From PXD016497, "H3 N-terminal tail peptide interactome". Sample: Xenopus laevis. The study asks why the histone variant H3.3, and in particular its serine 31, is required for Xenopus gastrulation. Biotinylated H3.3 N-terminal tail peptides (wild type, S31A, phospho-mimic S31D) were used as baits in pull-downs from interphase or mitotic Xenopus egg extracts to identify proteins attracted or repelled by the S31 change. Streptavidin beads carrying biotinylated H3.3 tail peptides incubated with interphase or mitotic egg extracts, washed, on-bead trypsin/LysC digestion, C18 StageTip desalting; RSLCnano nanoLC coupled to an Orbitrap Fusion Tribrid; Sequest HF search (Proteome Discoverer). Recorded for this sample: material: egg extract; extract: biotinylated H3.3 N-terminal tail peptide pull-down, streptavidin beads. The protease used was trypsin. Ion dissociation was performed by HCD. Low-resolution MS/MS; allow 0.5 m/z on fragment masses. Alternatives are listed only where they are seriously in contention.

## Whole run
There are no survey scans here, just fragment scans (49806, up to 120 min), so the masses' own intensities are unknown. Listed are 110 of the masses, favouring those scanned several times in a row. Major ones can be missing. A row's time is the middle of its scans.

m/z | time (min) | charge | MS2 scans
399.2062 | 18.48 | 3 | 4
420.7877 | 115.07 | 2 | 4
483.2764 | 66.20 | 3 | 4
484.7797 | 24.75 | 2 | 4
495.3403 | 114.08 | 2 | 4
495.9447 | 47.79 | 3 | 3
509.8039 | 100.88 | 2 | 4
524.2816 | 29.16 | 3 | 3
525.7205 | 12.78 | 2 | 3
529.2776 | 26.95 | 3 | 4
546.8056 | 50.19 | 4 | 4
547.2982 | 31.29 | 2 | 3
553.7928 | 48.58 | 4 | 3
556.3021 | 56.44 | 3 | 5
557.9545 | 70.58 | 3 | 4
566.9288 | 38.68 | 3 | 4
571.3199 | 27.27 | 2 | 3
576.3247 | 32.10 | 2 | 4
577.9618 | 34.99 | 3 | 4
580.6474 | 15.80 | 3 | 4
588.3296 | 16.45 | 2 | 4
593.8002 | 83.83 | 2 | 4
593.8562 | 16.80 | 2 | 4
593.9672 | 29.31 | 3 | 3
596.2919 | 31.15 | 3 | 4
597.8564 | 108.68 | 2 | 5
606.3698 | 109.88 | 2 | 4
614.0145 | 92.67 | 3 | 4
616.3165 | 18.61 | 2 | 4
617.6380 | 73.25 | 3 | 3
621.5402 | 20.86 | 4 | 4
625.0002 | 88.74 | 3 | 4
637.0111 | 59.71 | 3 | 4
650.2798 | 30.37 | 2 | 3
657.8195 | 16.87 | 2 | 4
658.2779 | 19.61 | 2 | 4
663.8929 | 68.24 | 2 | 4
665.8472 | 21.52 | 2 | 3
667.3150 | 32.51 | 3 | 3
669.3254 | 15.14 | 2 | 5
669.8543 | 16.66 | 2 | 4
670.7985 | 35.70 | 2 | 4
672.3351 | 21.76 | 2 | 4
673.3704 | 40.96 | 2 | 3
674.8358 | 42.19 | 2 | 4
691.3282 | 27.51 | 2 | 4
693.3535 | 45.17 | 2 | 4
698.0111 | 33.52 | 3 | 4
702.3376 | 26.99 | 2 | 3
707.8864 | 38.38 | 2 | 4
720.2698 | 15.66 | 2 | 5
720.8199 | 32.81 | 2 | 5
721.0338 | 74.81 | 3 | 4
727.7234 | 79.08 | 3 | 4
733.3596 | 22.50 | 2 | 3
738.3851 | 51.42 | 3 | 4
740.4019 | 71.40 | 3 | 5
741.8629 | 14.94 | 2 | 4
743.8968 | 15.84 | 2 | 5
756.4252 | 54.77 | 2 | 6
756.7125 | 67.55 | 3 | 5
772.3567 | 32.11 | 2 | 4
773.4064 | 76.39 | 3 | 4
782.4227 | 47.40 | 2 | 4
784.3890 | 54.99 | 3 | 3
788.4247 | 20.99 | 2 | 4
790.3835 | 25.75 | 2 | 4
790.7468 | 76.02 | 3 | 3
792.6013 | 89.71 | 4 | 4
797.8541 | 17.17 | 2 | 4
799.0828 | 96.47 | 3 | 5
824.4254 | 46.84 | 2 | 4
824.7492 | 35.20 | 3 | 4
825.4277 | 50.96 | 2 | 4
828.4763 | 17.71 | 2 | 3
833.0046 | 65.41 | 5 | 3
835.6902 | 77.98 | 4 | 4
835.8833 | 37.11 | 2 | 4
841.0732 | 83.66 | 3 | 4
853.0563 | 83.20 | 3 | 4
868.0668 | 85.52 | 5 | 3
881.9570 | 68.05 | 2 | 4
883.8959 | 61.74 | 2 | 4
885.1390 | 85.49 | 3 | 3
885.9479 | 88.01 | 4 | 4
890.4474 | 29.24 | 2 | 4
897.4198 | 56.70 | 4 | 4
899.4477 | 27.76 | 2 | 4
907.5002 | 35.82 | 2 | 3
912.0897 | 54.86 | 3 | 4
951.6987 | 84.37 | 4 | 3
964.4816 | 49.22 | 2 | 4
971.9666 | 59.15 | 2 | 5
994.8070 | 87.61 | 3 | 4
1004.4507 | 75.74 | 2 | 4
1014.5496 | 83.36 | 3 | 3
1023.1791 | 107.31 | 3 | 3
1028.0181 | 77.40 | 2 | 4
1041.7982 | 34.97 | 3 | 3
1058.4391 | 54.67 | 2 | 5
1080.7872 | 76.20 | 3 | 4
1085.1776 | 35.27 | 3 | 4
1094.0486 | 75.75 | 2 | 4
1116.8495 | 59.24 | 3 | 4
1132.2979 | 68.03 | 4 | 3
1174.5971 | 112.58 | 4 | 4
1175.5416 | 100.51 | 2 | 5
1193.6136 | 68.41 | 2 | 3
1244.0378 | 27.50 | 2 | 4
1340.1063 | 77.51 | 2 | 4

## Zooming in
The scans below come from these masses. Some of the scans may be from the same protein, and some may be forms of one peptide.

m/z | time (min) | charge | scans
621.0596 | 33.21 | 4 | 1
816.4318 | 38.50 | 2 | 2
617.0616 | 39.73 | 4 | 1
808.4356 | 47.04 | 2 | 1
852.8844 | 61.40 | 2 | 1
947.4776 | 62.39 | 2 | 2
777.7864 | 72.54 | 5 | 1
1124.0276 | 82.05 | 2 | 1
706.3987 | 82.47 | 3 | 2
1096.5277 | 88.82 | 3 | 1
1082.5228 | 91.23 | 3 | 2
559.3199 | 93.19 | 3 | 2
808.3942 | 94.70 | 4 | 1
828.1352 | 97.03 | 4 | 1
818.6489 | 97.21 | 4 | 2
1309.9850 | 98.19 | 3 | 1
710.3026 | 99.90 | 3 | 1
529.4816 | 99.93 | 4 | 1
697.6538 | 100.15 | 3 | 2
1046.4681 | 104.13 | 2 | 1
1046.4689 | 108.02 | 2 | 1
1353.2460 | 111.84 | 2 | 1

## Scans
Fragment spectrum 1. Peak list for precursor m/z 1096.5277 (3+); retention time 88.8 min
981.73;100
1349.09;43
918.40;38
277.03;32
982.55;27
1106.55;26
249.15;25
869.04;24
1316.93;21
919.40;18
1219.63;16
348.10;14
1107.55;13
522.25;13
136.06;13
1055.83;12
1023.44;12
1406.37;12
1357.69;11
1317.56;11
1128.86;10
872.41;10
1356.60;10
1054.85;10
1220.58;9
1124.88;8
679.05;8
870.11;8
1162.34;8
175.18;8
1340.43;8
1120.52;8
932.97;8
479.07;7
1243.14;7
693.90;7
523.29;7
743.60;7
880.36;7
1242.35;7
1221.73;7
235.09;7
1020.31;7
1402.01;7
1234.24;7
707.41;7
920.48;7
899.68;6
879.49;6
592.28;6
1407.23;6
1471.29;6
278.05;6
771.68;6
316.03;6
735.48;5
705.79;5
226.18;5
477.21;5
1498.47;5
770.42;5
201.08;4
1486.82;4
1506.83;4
Peptide candidates:
1. IYAEDPDNNFM[+15.9949]PGAGPLLHLSTPPSDVFTR	firm
Source protein: Methylcrotonoyl-CoA carboxylase subunit alpha, mitochondrial (mccc1.S, Q6GMB7)
Identified fragments:
175.18: y1
522.25: y4
918.40: y8
1106.55: y10
1219.63: y11
1356.60: y12
679.05: y12^2+
735.48: y13^2+
869.04: y16^2+
932.97: y18^2+
981.73: y19^2+
1054.85: y20^2+
1128.86: y21^2+
1349.09: y25^2+
1406.37: y26^2+
277.03: b2
348.10: b3
477.21: b4
592.28: b5
1506.83: b28^2+
1162.34: b10-NH3
249.15: a2
1317.56: b25-NH3^2+ or b25-H2O^2+
136.06: immonium Y
919.40: y8 M+1
1107.55: y10 M+1
1220.58: y11 M+1

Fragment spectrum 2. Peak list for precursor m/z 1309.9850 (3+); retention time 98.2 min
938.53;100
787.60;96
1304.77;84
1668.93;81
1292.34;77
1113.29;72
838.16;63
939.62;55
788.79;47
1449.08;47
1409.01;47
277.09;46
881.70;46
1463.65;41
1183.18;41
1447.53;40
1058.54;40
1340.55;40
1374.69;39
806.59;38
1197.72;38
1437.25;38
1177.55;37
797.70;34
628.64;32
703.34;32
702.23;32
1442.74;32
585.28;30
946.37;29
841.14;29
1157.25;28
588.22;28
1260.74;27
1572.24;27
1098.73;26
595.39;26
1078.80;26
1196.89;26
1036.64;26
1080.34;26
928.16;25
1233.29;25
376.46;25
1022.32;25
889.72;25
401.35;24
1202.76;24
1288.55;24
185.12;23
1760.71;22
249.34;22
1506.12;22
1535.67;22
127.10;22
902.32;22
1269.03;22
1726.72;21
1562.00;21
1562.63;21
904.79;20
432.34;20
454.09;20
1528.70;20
Peptide candidates:
1. IYAEDPDNNFMPGAGPLLHLSTPPSDVFTRIETGVR selected as M+1	fair
2. IYAEDPDNN[+0.9840]FMPGAGPLLHLSTPPSDVFTRIETGVR	speculative
3. IYAEDPDN[+0.9840]NFMPGAGPLLHLSTPPSDVFTRIETGVR	speculative
Source protein: Methylcrotonoyl-CoA carboxylase subunit alpha, mitochondrial (mccc1.S, Q6GMB7)
Identified fragments (top candidate):
432.34: y4
1177.55: y10
787.60: y14^2+
838.16: y15^2+
881.70: y16^2+
1196.89: y22^2+
1260.74: y24^2+
841.14: y24^3+
1374.69: y26^2+
1562.00: y29^2+
1080.34: y30^3+
277.09: b2
1535.67: b14
1292.34: y11 or b11-H2O

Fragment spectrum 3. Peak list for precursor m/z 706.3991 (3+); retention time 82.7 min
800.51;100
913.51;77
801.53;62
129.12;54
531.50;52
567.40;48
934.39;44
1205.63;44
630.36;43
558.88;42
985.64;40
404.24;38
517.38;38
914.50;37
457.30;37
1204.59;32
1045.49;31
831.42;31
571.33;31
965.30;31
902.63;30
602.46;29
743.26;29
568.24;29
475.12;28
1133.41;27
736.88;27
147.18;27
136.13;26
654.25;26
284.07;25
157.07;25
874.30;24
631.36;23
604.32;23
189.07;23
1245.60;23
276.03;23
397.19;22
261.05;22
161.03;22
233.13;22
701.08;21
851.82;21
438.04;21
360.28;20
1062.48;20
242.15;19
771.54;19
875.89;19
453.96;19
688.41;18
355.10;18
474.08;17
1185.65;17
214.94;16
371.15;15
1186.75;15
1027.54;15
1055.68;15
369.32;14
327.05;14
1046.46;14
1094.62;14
Peptide candidates:
1. STPREFLCQAALGLILKEK	firm
Source protein: Methylcrotonoyl-CoA carboxylase subunit alpha, mitochondrial (mccc1.S, Q6GMB7)
Identified fragments:
147.18: y1
276.03: y2
404.24: y3
517.38: y4
630.36: y5
800.51: y7
913.51: y8
457.30: y8^2+
1055.68: y10
965.30: y17^2+
189.07: b2
571.33: b5
831.42: b7
934.39: b8
1062.48: b9
531.50: b9^2+
1133.41: b10
567.40: b10^2+
1204.59: b11
129.12: y1-H2O
161.03: a2
631.36: y5 M+1
801.53: y7 M+1
914.50: y8 M+1

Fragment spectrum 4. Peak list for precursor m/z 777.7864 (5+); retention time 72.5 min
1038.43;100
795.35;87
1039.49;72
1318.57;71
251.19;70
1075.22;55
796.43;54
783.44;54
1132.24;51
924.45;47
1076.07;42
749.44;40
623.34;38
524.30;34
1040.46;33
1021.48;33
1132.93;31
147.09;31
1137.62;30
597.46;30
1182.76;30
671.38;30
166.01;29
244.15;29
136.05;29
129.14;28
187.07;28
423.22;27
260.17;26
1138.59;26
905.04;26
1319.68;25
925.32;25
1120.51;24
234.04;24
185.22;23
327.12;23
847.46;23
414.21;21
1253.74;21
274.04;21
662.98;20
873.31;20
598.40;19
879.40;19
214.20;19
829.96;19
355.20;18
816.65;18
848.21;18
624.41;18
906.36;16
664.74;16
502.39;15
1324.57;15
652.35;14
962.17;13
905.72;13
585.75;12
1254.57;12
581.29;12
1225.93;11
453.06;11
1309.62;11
Peptide candidates:
1. IHYNKDGSYDMQIQDKVLNVSGELVNEGDVTYIK	firm
Source protein: Methylcrotonoyl-CoA carboxylase subunit alpha, mitochondrial (mccc1.S, Q6GMB7)
Identified fragments:
147.09: y1
260.17: y2
423.22: y3
524.30: y4
623.34: y5
795.35: y7
924.45: y8
1038.43: y9
1137.62: y10
251.19: b2
414.21: b3
597.46: b10^2+
1324.57: b11
662.98: b11^2+
783.44: b13^2+
847.46: b14^2+
905.04: b15^2+
1075.22: b18^2+
1132.24: b19^2+
1253.74: b22^2+
1318.57: b23^2+
879.40: b23^3+
129.14: y1-H2O
906.36: y8-H2O
1021.48: y9-NH3
1120.51: y10-NH3
1309.62: b23-NH3^2+ or b23-H2O^2+
136.05: immonium Y
624.41: y5 M+1
796.43: y7 M+1
925.32: y8 M+1
1039.49: y9 M+1
1138.59: y10 M+1

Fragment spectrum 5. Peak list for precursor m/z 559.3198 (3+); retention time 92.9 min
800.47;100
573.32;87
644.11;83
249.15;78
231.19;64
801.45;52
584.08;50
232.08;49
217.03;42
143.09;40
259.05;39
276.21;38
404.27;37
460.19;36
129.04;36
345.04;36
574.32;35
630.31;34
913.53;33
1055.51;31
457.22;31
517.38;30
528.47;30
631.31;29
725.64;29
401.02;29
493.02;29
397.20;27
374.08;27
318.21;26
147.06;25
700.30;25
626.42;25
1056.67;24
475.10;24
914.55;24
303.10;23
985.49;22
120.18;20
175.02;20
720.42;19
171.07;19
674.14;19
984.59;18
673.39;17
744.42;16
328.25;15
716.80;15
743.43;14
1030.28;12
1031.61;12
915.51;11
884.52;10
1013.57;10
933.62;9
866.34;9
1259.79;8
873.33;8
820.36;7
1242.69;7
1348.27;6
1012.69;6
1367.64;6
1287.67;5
Relative to scan 3, the neutral mass is about 441.24 Da lighter. Shared peaks include scan 3's y2, y3, y4, y5, y7, y8, y8^2+ and y10.
Peptide candidates:
1. EFLCQAALGLILKEK	firm
Source protein: Methylcrotonoyl-CoA carboxylase subunit alpha, mitochondrial (mccc1.S, Q6GMB7)
Identified fragments:
147.06: y1
276.21: y2
404.27: y3
517.38: y4
630.31: y5
743.43: y6
800.47: y7
401.02: y7^2+
913.53: y8
457.22: y8^2+
984.59: y9
1055.51: y10
528.47: y10^2+
644.11: y12^2+
700.30: y13^2+
933.62: b9
129.04: y1-H2O
475.10: b4-H2O
674.14: b6-H2O
249.15: a2
493.02: y9^2+ or b4
120.18: immonium F
801.45: y7 M+1
914.55: y8 M+1
1056.67: y10 M+1

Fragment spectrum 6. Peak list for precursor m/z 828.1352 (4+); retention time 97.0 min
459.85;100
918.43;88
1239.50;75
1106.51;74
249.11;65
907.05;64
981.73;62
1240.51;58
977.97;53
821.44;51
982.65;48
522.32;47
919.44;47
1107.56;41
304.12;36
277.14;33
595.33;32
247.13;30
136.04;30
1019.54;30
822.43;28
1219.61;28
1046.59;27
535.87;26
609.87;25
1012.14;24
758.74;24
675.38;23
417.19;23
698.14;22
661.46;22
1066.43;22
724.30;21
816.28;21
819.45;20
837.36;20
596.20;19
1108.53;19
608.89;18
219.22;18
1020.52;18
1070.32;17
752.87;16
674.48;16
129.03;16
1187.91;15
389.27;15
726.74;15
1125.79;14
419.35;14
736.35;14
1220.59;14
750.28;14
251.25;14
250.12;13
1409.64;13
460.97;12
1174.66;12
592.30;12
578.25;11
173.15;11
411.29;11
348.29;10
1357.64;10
Peptide candidates:
1. IYAEDPDNNFMPGAGPLLHLSTPPSDVFTR with a calcium ion in place of two protons (+37.947 Da); the site is not settled	tentative
Source protein: Methylcrotonoyl-CoA carboxylase subunit alpha, mitochondrial (mccc1.S, Q6GMB7), if the peptide is right
Identified fragments:
522.32: y4
724.30: y6
821.44: y7
411.29: y7^2+
918.43: y8
459.85: y8^2+
1019.54: y9
1106.51: y10
1219.61: y11
981.73: y19^2+
907.05: y25^3+
1066.43: y29^3+
277.14: b2
348.29: b3
592.30: b5
1070.32: b9
535.87: b9^2+
816.28: b15^2+
249.11: a2
136.04: immonium Y
822.43: y7 M+1
919.44: y8 M+1
1020.52: y9 M+1
1107.56: y10 M+1
1220.59: y11 M+1

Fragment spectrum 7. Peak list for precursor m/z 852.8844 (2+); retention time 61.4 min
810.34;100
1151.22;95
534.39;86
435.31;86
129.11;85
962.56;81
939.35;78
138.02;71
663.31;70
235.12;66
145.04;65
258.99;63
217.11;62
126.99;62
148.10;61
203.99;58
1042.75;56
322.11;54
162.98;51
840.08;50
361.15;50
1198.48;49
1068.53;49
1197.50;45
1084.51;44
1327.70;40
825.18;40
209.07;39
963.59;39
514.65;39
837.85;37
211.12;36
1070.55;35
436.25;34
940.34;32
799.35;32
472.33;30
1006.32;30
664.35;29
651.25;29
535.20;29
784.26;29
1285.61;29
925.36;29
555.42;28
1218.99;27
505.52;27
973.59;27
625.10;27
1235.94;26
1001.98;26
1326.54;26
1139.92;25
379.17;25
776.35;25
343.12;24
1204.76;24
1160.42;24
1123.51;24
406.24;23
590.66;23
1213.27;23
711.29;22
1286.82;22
Peptide candidates:
1. HAILVEFEEEESGSE	firm
Source protein: Methylcrotonoyl-CoA carboxylase subunit alpha, mitochondrial (mccc1.S, Q6GMB7)
Identified fragments:
148.10: y1
235.12: y2
379.17: y4
209.07: b2
322.11: b3
435.31: b4
534.39: b5
663.31: b6
810.34: b7
939.35: b8
1068.53: b9
1197.50: b10
1326.54: b11
436.25: b4 M+1
535.20: b5 M+1
664.35: b6 M+1
940.34: b8 M+1

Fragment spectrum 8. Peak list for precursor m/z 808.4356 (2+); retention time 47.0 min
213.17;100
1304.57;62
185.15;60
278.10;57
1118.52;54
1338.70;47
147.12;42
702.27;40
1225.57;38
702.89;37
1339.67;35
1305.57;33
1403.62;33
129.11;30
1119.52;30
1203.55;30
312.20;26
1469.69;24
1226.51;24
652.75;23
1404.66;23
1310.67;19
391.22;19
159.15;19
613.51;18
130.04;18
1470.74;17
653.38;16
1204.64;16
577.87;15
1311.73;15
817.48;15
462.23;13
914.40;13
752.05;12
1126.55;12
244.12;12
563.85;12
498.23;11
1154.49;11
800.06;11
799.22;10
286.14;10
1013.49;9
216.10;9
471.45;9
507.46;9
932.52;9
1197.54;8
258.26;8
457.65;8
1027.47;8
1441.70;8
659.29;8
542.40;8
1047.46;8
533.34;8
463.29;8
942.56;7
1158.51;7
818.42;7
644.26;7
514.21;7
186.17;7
Peptide candidates:
1. LVVWGEDRQAALMK	firm
Source protein: Methylcrotonoyl-CoA carboxylase subunit alpha, mitochondrial (mccc1.S, Q6GMB7)
Identified fragments:
147.12: y1
278.10: y2
391.22: y3
462.23: y4
533.34: y5
817.48: y7
932.52: y8
1118.52: y10
1304.57: y11
652.75: y11^2+
1403.62: y12
702.27: y12^2+
752.05: y13^2+
213.17: b2
312.20: b3
498.23: b4
542.40: b9^2+
1154.49: b10
577.87: b10^2+
1225.57: b11
613.51: b11^2+
1338.70: b12
1469.69: b13
129.11: y1-H2O
914.40: y8-H2O
185.15: a2
1126.55: a10
1310.67: a12
1441.70: a13
159.15: immonium W
818.42: y7 M+1
1119.52: y10 M+1
1226.51: b11 M+1
1305.57: y11 M+1
1339.67: b12 M+1
1404.66: y12 M+1
1470.74: b13 M+1

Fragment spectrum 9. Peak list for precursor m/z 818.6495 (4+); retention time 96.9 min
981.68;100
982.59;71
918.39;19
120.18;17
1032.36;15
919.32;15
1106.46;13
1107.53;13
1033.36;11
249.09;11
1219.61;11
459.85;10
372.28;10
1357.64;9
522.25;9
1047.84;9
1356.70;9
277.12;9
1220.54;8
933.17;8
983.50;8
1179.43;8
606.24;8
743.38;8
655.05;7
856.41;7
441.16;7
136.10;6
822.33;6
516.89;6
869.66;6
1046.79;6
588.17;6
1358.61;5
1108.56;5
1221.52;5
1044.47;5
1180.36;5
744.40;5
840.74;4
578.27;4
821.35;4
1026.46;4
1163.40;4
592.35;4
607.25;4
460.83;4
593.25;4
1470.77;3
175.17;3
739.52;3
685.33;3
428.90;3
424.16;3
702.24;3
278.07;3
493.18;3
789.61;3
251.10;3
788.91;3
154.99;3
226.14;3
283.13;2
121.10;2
Relative to scan 1, the neutral mass is about 15.99 Da lighter. Recurring here: scan 1's y1, y4, y8, y10, y11, y12, y18^2+ and y19^2+.
Peptide candidates:
1. IYAEDPDNNFMPGAGPLLHLSTPPSDVFTR	firm
Source protein: Methylcrotonoyl-CoA carboxylase subunit alpha, mitochondrial (mccc1.S, Q6GMB7)
Identified fragments:
175.17: y1
522.25: y4
821.35: y7
918.39: y8
1106.46: y10
1219.61: y11
1356.70: y12
933.17: y18^2+
981.68: y19^2+
277.12: b2
592.35: b5
1032.36: b9
1179.43: b10
249.09: a2
459.85: y8^2+ or b8^2+
1047.84: y29-H2O^3+ or y29-NH3^3+
120.18: immonium F
136.10: immonium Y
1033.36: b9 M+1
1180.36: b10 M+1
1220.54: y11 M+1
1357.64: y12 M+1

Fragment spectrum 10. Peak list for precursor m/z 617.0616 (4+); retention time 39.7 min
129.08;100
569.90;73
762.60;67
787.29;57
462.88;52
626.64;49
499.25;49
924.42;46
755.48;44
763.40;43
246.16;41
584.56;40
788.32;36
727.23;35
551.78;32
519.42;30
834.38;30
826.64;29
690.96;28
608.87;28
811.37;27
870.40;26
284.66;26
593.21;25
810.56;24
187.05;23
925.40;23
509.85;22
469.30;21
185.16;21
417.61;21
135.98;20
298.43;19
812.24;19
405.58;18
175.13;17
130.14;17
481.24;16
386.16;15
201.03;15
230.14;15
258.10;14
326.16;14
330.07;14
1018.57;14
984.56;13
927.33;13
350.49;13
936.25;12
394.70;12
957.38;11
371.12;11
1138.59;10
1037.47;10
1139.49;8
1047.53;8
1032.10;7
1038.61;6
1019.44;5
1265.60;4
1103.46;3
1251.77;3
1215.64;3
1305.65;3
Peptide candidates:
1. AGEKIPMTQEEITLHGHAFEAR	firm
Source protein: Methylcrotonoyl-CoA carboxylase subunit alpha, mitochondrial (mccc1.S, Q6GMB7)
Identified fragments:
175.13: y1
246.16: y2
593.21: y5
787.29: y7
924.42: y8
462.88: y8^2+
1037.47: y9
519.42: y9^2+
1138.59: y10
569.90: y10^2+
1251.77: y11
626.64: y11^2+
690.96: y12^2+
755.48: y13^2+
870.40: y15^2+
129.08: b2
258.10: b3
386.16: b4
499.25: b5
727.23: b7
481.24: b5-H2O
811.37: b8-NH3
762.60: b14-H2O^2+
230.14: a3
788.32: y7 M+1
925.40: y8 M+1
1038.61: y9 M+1
1139.49: y10 M+1

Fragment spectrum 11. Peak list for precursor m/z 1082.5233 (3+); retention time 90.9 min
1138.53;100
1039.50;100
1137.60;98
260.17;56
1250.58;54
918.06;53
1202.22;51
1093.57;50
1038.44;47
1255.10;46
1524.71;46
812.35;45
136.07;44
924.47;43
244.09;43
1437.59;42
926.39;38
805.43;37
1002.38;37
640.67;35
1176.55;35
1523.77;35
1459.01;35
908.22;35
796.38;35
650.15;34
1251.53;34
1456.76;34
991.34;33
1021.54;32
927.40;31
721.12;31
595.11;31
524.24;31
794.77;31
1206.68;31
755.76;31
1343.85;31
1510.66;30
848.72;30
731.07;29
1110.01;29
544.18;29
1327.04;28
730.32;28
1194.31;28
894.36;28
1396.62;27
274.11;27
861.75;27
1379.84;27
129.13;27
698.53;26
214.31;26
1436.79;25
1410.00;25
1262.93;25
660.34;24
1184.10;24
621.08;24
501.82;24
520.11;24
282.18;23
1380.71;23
Relative to scan 4, the neutral mass is about 639.35 Da lighter. Recurring here: that scan's y2, y4, y8, y9 and y10.
Peptide candidates:
1. DGSYDM[+15.9949]QIQDKVLNVSGELVNEGDVTYIK	firm
Source protein: Methylcrotonoyl-CoA carboxylase subunit alpha, mitochondrial (mccc1.S, Q6GMB7)
Identified fragments:
260.17: y2
524.24: y4
924.47: y8
1038.44: y9
1137.60: y10
1250.58: y11
1379.84: y12
1436.79: y13
1523.77: y14
1039.50: y19^2+
926.39: b8
1396.62: b12
861.75: b15^2+
129.13: y1-H2O
520.11: b5-H2O or y9^2+
812.35: b14^2+ or y15^2+
136.07: immonium Y
1251.53: y11 M+1
1380.71: y12 M+1

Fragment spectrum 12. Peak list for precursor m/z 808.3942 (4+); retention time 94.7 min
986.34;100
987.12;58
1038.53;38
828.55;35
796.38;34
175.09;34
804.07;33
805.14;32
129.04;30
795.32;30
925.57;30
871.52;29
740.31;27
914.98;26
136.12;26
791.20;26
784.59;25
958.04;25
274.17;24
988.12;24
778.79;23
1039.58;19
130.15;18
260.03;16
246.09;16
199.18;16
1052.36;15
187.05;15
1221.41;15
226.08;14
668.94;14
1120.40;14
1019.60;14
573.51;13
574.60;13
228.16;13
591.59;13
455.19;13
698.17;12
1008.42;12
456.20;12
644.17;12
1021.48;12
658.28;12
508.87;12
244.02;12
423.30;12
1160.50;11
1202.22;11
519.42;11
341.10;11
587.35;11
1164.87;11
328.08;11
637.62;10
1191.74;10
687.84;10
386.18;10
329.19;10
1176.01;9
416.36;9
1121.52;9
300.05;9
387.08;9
Peptide candidates:
1. DGSYDMQIQDKVLNVSGELVNEGDVTYIK selected as M+1	good
Source protein: Methylcrotonoyl-CoA carboxylase subunit alpha, mitochondrial (mccc1.S, Q6GMB7)
Identified fragments:
423.30: y3
795.32: y7
1038.53: y9
925.57: y17^2+
1160.50: y21^2+
129.04: y1-H2O
260.03: b3 or y2
1021.48: y9-NH3 or b9-NH3
136.12: immonium Y
1039.58: y9 M+1

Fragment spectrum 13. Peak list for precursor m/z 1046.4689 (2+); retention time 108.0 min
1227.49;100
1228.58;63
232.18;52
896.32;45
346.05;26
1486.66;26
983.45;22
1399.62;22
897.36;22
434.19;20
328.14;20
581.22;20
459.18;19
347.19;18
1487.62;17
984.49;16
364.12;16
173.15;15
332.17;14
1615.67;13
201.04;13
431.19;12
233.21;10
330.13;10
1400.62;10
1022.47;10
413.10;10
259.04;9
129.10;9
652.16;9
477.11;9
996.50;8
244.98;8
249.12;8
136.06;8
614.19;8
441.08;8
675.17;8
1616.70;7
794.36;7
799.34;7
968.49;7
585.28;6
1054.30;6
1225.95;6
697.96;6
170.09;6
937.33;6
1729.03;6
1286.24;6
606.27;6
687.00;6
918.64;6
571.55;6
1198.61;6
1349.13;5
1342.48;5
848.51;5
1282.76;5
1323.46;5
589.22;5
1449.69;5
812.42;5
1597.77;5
Peptide candidates:
1. EFSIESGDPFSPFAFSN[+0.9840]GR	good
Source protein: Methylcrotonoyl-CoA carboxylase subunit alpha, mitochondrial (mccc1.S, Q6GMB7)
Identified fragments:
232.18: y2
347.19: y3
434.19: y4
581.22: y5
652.16: y6
799.34: y7
896.32: y8
983.45: y9
1227.49: y11
614.19: y11^2+
1342.48: y12
1399.62: y13
1486.66: y14
1615.67: y15
364.12: b3
477.11: b4
606.27: b5
330.13: y3-NH3
1597.77: y15-H2O
259.04: b2-H2O
346.05: b3-H2O
459.18: b4-H2O
589.22: b5-NH3
675.17: b6-H2O
249.12: a2
897.36: y8 M+1
984.49: y9 M+1
1228.58: y11 M+1
1400.62: y13 M+1
1487.62: y14 M+1
1616.70: y15 M+1

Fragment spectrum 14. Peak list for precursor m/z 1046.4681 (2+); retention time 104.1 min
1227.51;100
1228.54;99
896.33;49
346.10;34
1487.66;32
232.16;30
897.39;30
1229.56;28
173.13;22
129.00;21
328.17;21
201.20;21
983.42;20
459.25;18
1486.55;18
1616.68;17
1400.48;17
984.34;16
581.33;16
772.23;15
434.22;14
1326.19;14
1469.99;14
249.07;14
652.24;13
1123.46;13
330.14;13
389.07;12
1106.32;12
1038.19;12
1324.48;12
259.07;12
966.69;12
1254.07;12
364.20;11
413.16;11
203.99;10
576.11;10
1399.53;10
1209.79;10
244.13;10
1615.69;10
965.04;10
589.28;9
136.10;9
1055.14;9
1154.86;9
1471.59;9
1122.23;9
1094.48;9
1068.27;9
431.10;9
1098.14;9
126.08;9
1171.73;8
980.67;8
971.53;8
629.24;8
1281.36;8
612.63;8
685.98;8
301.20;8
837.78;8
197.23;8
The same precursor as scan 13, but 4 min earlier. The peaks in common include that scan's y5, y6, y8, y9, y11, y13, y14 and y15.
Peptide candidates:
1. EFSIESGDPFSPFAFSN[+0.9840]GR	firm
Source protein: Methylcrotonoyl-CoA carboxylase subunit alpha, mitochondrial (mccc1.S, Q6GMB7)
Identified fragments:
232.16: y2
434.22: y4
581.33: y5
652.24: y6
896.33: y8
983.42: y9
1227.51: y11
1399.53: y13
1486.55: y14
1615.69: y15
364.20: b3
330.14: y3-NH3
1324.48: y12-H2O
259.07: b2-H2O
346.10: b3-H2O
459.25: b4-H2O
249.07: a2
897.39: y8 M+1

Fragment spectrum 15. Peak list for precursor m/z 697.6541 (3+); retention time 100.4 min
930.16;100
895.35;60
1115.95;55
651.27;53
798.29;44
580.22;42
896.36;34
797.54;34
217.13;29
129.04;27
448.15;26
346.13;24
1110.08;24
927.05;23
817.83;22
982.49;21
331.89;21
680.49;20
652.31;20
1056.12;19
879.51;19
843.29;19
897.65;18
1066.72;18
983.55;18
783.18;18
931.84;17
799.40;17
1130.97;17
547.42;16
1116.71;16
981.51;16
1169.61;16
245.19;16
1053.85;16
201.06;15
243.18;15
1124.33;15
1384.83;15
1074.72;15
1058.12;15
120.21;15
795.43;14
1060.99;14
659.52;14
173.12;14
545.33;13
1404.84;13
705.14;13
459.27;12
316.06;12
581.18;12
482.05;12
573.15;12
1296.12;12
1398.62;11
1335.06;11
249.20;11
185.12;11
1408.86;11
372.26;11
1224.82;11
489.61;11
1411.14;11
Peptide candidates:
1. EFSIESGDPFSPFAFSNGR	firm
Source protein: Methylcrotonoyl-CoA carboxylase subunit alpha, mitochondrial (mccc1.S, Q6GMB7)
Identified fragments:
346.13: y3
217.13: y4^2+
580.22: y5
651.27: y6
798.29: y7
895.35: y8
448.15: y8^2+
982.49: y9
1398.62: y13
981.51: y18^2+
930.16: b17^2+
459.27: b4-H2O
581.18: y5 M+1
652.31: y6 M+1
799.40: y7 M+1
896.36: y8 M+1

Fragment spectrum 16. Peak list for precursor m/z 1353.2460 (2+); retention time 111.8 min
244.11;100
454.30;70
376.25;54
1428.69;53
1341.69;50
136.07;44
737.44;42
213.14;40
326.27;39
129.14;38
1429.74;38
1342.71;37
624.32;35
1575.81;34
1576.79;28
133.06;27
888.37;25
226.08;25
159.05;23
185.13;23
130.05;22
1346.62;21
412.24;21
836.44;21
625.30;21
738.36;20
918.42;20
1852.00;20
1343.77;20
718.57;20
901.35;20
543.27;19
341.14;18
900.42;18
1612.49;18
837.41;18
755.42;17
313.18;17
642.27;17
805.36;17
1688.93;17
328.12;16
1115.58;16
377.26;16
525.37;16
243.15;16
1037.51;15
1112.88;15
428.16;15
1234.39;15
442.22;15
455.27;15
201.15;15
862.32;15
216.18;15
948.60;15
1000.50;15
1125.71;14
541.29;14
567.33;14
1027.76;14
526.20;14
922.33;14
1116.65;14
Peptide candidates:
1. LVIVDNTVYLFSPEGSAYLGIPIPK	firm
Source protein: Methylcrotonoyl-CoA carboxylase subunit alpha, mitochondrial (mccc1.S, Q6GMB7)
Identified fragments:
244.11: y2
454.30: y4
567.33: y5
624.32: y6
737.44: y7
900.42: y8
1115.58: y11
1341.69: y13
1428.69: y14
1575.81: y15
1688.93: y16
1852.00: y17
213.14: b2
326.27: b3
755.42: b7
129.14: y1-H2O
226.08: y2-H2O
836.44: b8-H2O
1000.50: b9-NH3
1346.62: b12-H2O
185.13: a2
136.07: immonium Y
455.27: y4 M+1
1116.65: y11 M+1
1342.71: y13 M+1
1429.74: y14 M+1
1576.79: y15 M+1

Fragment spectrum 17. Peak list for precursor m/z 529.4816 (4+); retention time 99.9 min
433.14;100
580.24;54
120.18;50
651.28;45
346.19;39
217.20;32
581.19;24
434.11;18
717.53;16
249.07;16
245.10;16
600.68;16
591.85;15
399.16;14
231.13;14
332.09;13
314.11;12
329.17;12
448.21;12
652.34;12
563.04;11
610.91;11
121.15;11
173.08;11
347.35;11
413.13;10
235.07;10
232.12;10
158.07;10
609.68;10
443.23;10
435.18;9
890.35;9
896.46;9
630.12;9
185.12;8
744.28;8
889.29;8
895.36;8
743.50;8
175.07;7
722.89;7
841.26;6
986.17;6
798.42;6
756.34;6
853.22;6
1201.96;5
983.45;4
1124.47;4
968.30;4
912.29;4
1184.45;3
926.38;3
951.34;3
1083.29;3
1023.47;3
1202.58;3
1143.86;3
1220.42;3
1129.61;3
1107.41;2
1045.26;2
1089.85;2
Relative to scan 15, the neutral mass is about 23.96 Da heavier. Shared peaks include that scan's y3, y4^2+, y5, y6, y7, y8 and y8^2+.
Peptide candidates:
1. EFSIESGDPFSPFAFSNGR plus an aluminium ion in place of three protons (+23.958 Da), site not determined	good
Source protein: Methylcrotonoyl-CoA carboxylase subunit alpha, mitochondrial (mccc1.S, Q6GMB7)
Identified fragments:
175.07: y1
232.12: y2
346.19: y3
433.14: y4
217.20: y4^2+
580.24: y5
651.28: y6
798.42: y7
895.36: y8
448.21: y8^2+
1129.61: y10
743.50: y14^2+
630.12: b5
889.29: b8
1220.42: b11
610.91: b11^2+
158.07: y1-NH3
329.17: y3-NH3
756.34: b7-H2O
968.30: b9-H2O
120.18: immonium F
434.11: y4 M+1
581.19: y5 M+1
652.34: y6 M+1

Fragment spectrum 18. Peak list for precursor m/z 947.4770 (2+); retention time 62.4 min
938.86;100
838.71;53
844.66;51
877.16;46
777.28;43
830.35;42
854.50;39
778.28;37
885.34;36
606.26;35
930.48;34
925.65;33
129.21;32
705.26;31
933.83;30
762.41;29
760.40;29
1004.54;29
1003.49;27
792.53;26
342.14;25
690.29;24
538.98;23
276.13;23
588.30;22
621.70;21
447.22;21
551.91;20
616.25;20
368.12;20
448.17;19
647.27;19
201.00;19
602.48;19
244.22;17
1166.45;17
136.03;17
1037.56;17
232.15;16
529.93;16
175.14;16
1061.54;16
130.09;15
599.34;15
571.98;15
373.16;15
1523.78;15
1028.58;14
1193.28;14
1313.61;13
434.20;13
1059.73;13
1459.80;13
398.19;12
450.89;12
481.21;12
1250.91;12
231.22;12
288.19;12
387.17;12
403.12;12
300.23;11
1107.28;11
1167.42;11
Peptide candidates:
1. ENLNGCMIRYAAGNVLR	speculative
Source protein: Reverse transcriptase zinc-binding domain-containing protein (XELAEV_180196641mg, A0A974DGL8), if the peptide is right
Identified fragments:
175.14: y1
288.19: y2
387.17: y3
244.22: b2
762.41: b7
1003.49: a9
938.86: p-H2O^2+
136.03: immonium Y

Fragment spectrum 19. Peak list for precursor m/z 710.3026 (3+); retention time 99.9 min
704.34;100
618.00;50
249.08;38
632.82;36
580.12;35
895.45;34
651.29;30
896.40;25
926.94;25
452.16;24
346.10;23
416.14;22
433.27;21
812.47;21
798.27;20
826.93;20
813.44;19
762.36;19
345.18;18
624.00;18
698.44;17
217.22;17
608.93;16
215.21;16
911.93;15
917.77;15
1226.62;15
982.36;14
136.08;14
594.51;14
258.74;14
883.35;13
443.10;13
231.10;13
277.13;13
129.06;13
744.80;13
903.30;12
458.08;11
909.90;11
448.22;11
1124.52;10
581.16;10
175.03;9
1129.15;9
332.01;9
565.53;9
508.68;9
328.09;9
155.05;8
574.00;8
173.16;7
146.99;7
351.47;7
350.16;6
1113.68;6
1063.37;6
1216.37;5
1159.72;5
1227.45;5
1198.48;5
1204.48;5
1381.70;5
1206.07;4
Compared with scan 15, the neutral mass is about 37.95 Da heavier. The peaks in common include that scan's y3, y4^2+, y5, y6, y7, y8, y8^2+ and y9.
Peptide candidates:
1. EFSIESGDPFSPFAFSNGR + a calcium ion in place of two protons (+37.947 Da) (site open)	good
Source protein: Methylcrotonoyl-CoA carboxylase subunit alpha, mitochondrial (mccc1.S, Q6GMB7)
Identified fragments:
175.03: y1
346.10: y3
433.27: y4
217.22: y4^2+
580.12: y5
651.29: y6
798.27: y7
895.45: y8
448.22: y8^2+
982.36: y9
1226.62: y11
762.36: y14^2+
826.93: y15^2+
926.94: y17^2+
277.13: b2
903.30: b8
618.00: b11^2+
328.09: y3-H2O
416.14: y4-NH3
1216.37: b11-H2O
608.93: b11-H2O^2+
249.08: a2
565.53: y10^2+ or b10-H2O^2+
883.35: y16^2+ or b16-H2O^2+
704.34: p-H2O^3+
581.16: y5 M+1
1227.45: y11 M+1

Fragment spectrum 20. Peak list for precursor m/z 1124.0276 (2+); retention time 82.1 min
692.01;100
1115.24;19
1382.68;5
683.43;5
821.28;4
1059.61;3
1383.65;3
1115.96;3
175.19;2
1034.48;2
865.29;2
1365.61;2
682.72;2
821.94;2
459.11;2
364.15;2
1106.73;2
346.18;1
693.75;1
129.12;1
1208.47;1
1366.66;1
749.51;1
Relative to scan 13, the neutral mass is about 155.12 Da heavier. The peaks in common include that scan's b3. Shifted by that mass, divided by the ion's charge: that scan's y11 to 1382.68 (y12 here), y11^2+ to 692.01 (y12^2+ here).
Peptide candidates:
1. EFSIESGDPFSPFAFSNGRR	good
Source protein: Methylcrotonoyl-CoA carboxylase subunit alpha, mitochondrial (mccc1.S, Q6GMB7)
Identified fragments:
175.19: y1
1382.68: y12
692.01: y12^2+
821.28: y15^2+
1059.61: y19^2+
364.15: b3
865.29: b8
1034.48: y9-NH3
1365.61: y12-NH3
346.18: b3-H2O
1115.24: p-H2O^2+
1366.66: y12-NH3 M+1
1383.65: y12 M+1

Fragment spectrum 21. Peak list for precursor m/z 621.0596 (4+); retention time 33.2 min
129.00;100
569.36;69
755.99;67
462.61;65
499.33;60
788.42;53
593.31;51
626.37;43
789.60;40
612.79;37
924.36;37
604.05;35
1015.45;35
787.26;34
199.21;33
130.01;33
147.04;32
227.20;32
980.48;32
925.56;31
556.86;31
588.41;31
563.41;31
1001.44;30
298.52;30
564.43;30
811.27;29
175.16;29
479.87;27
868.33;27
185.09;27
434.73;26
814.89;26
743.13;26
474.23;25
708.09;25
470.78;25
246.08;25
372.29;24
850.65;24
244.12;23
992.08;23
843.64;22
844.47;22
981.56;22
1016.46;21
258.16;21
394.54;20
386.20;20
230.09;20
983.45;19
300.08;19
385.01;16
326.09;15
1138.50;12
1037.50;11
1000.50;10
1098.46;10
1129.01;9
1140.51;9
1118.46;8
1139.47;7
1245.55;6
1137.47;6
Against scan 10, the neutral mass is about 15.99 Da heavier. Shared peaks include scan 10's y1, y2, y5, y7, y8, y9, y10 and y11^2+. Moved by the same mass: that scan's b7 to 743.13.
Peptide candidates:
1. AGEKIPM[+15.9949]TQEEITLHGHAFEAR	firm
Source protein: Methylcrotonoyl-CoA carboxylase subunit alpha, mitochondrial (mccc1.S, Q6GMB7)
Identified fragments:
175.16: y1
246.08: y2
593.31: y5
787.26: y7
924.36: y8
1037.50: y9
1138.50: y10
626.37: y11^2+
992.08: y17^2+
129.00: b2
258.16: b3
386.20: b4
499.33: b5
298.52: b6^2+
743.13: b7
372.29: b7^2+
980.48: b18^2+
1118.46: b20^2+
230.09: a3
1139.47: y10 M+1

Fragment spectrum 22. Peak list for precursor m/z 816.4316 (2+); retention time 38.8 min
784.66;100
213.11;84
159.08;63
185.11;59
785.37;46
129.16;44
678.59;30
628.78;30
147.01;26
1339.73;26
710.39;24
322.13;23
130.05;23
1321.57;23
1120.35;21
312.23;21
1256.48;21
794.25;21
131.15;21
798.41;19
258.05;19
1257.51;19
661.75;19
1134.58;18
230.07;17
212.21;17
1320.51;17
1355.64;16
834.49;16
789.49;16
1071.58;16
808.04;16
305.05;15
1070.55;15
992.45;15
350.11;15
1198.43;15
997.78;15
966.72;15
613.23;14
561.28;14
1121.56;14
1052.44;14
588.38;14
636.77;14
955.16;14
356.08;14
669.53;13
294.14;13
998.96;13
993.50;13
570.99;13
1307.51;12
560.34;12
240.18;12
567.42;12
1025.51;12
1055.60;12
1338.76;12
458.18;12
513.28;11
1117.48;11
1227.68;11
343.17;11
Against scan 8, the neutral mass is about 15.99 Da heavier. Shared peaks include that scan's b2, b3, b12 and y1. Shifted by that mass, divided by the ion's charge: scan 8's y2 to 294.14, y10 to 1134.58, y11 to 1320.51, y12^2+ to 710.39.
Peptide candidates:
1. LVVWGEDRQAALM[+15.9949]K	firm
Source protein: Methylcrotonoyl-CoA carboxylase subunit alpha, mitochondrial (mccc1.S, Q6GMB7)
Identified fragments:
147.01: y1
294.14: y2
1134.58: y10
1320.51: y11
710.39: y12^2+
213.11: b2
312.23: b3
1338.76: b12
129.16: y1-H2O
1117.48: y10-NH3
185.11: a2
159.08: immonium W

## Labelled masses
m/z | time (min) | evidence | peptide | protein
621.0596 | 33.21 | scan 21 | AGEKIPM[+15.9949]TQEEITLHGHAFEAR | mccc1.S
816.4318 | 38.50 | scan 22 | LVVWGEDRQAALM[+15.9949]K | mccc1.S
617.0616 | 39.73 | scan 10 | AGEKIPMTQEEITLHGHAFEAR | mccc1.S
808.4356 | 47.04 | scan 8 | LVVWGEDRQAALMK | mccc1.S
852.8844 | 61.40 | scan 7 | HAILVEFEEEESGSE | mccc1.S
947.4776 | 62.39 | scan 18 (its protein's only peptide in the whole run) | ENLNGCMIRYAAGNVLR (only a guess) | Reverse transcriptase zinc-binding domain-containing protein (A0A974DGL8), if the peptide is right (rests on one peptide)
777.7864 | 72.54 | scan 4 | IHYNKDGSYDMQIQDKVLNVSGELVNEGDVTYIK | mccc1.S
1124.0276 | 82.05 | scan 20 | EFSIESGDPFSPFAFSNGRR | mccc1.S
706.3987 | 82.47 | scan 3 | STPREFLCQAALGLILKEK | mccc1.S
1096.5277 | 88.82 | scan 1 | IYAEDPDNNFM[+15.9949]PGAGPLLHLSTPPSDVFTR | mccc1.S
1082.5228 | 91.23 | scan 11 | DGSYDM[+15.9949]QIQDKVLNVSGELVNEGDVTYIK | mccc1.S
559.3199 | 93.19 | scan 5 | EFLCQAALGLILKEK | mccc1.S
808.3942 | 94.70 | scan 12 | DGSYDMQIQDKVLNVSGELVNEGDVTYIK selected as M+1 | mccc1.S
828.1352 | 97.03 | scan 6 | IYAEDPDNNFMPGAGPLLHLSTPPSDVFTR with a calcium ion in place of two protons (+37.947 Da) (unlocalised) (only a guess) | mccc1.S, if the peptide is right
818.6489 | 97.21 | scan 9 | IYAEDPDNNFMPGAGPLLHLSTPPSDVFTR | mccc1.S
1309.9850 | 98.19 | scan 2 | IYAEDPDNNFMPGAGPLLHLSTPPSDVFTRIETGVR selected as M+1 (modification uncertain) | mccc1.S
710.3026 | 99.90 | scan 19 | EFSIESGDPFSPFAFSNGR, carrying a calcium ion in place of two protons (+37.947 Da) at an undetermined site | mccc1.S
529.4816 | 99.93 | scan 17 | EFSIESGDPFSPFAFSNGR and an aluminium ion in place of three protons (+23.958 Da), position not fixed by the fragments | mccc1.S
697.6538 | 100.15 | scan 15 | EFSIESGDPFSPFAFSNGR | mccc1.S
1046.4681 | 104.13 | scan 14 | EFSIESGDPFSPFAFSN[+0.9840]GR | mccc1.S
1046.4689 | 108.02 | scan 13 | EFSIESGDPFSPFAFSN[+0.9840]GR | mccc1.S
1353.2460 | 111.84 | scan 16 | LVIVDNTVYLFSPEGSAYLGIPIPK | mccc1.S

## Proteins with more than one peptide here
- Scans 1, 2, 3, 4, 5, 7, 8, 9, 10, 11, 12, 13, 14, 15, 16, 17, 19, 20, 21 and 22: 12 peptides of Methylcrotonoyl-CoA carboxylase subunit alpha, mitochondrial (mccc1.S, Q6GMB7). These scans cover residues 358-415, 431-444, 496-514, 519-538, 560-593, 605-629 and 702-716 of its 716 residues. Scan 6 may belong here too.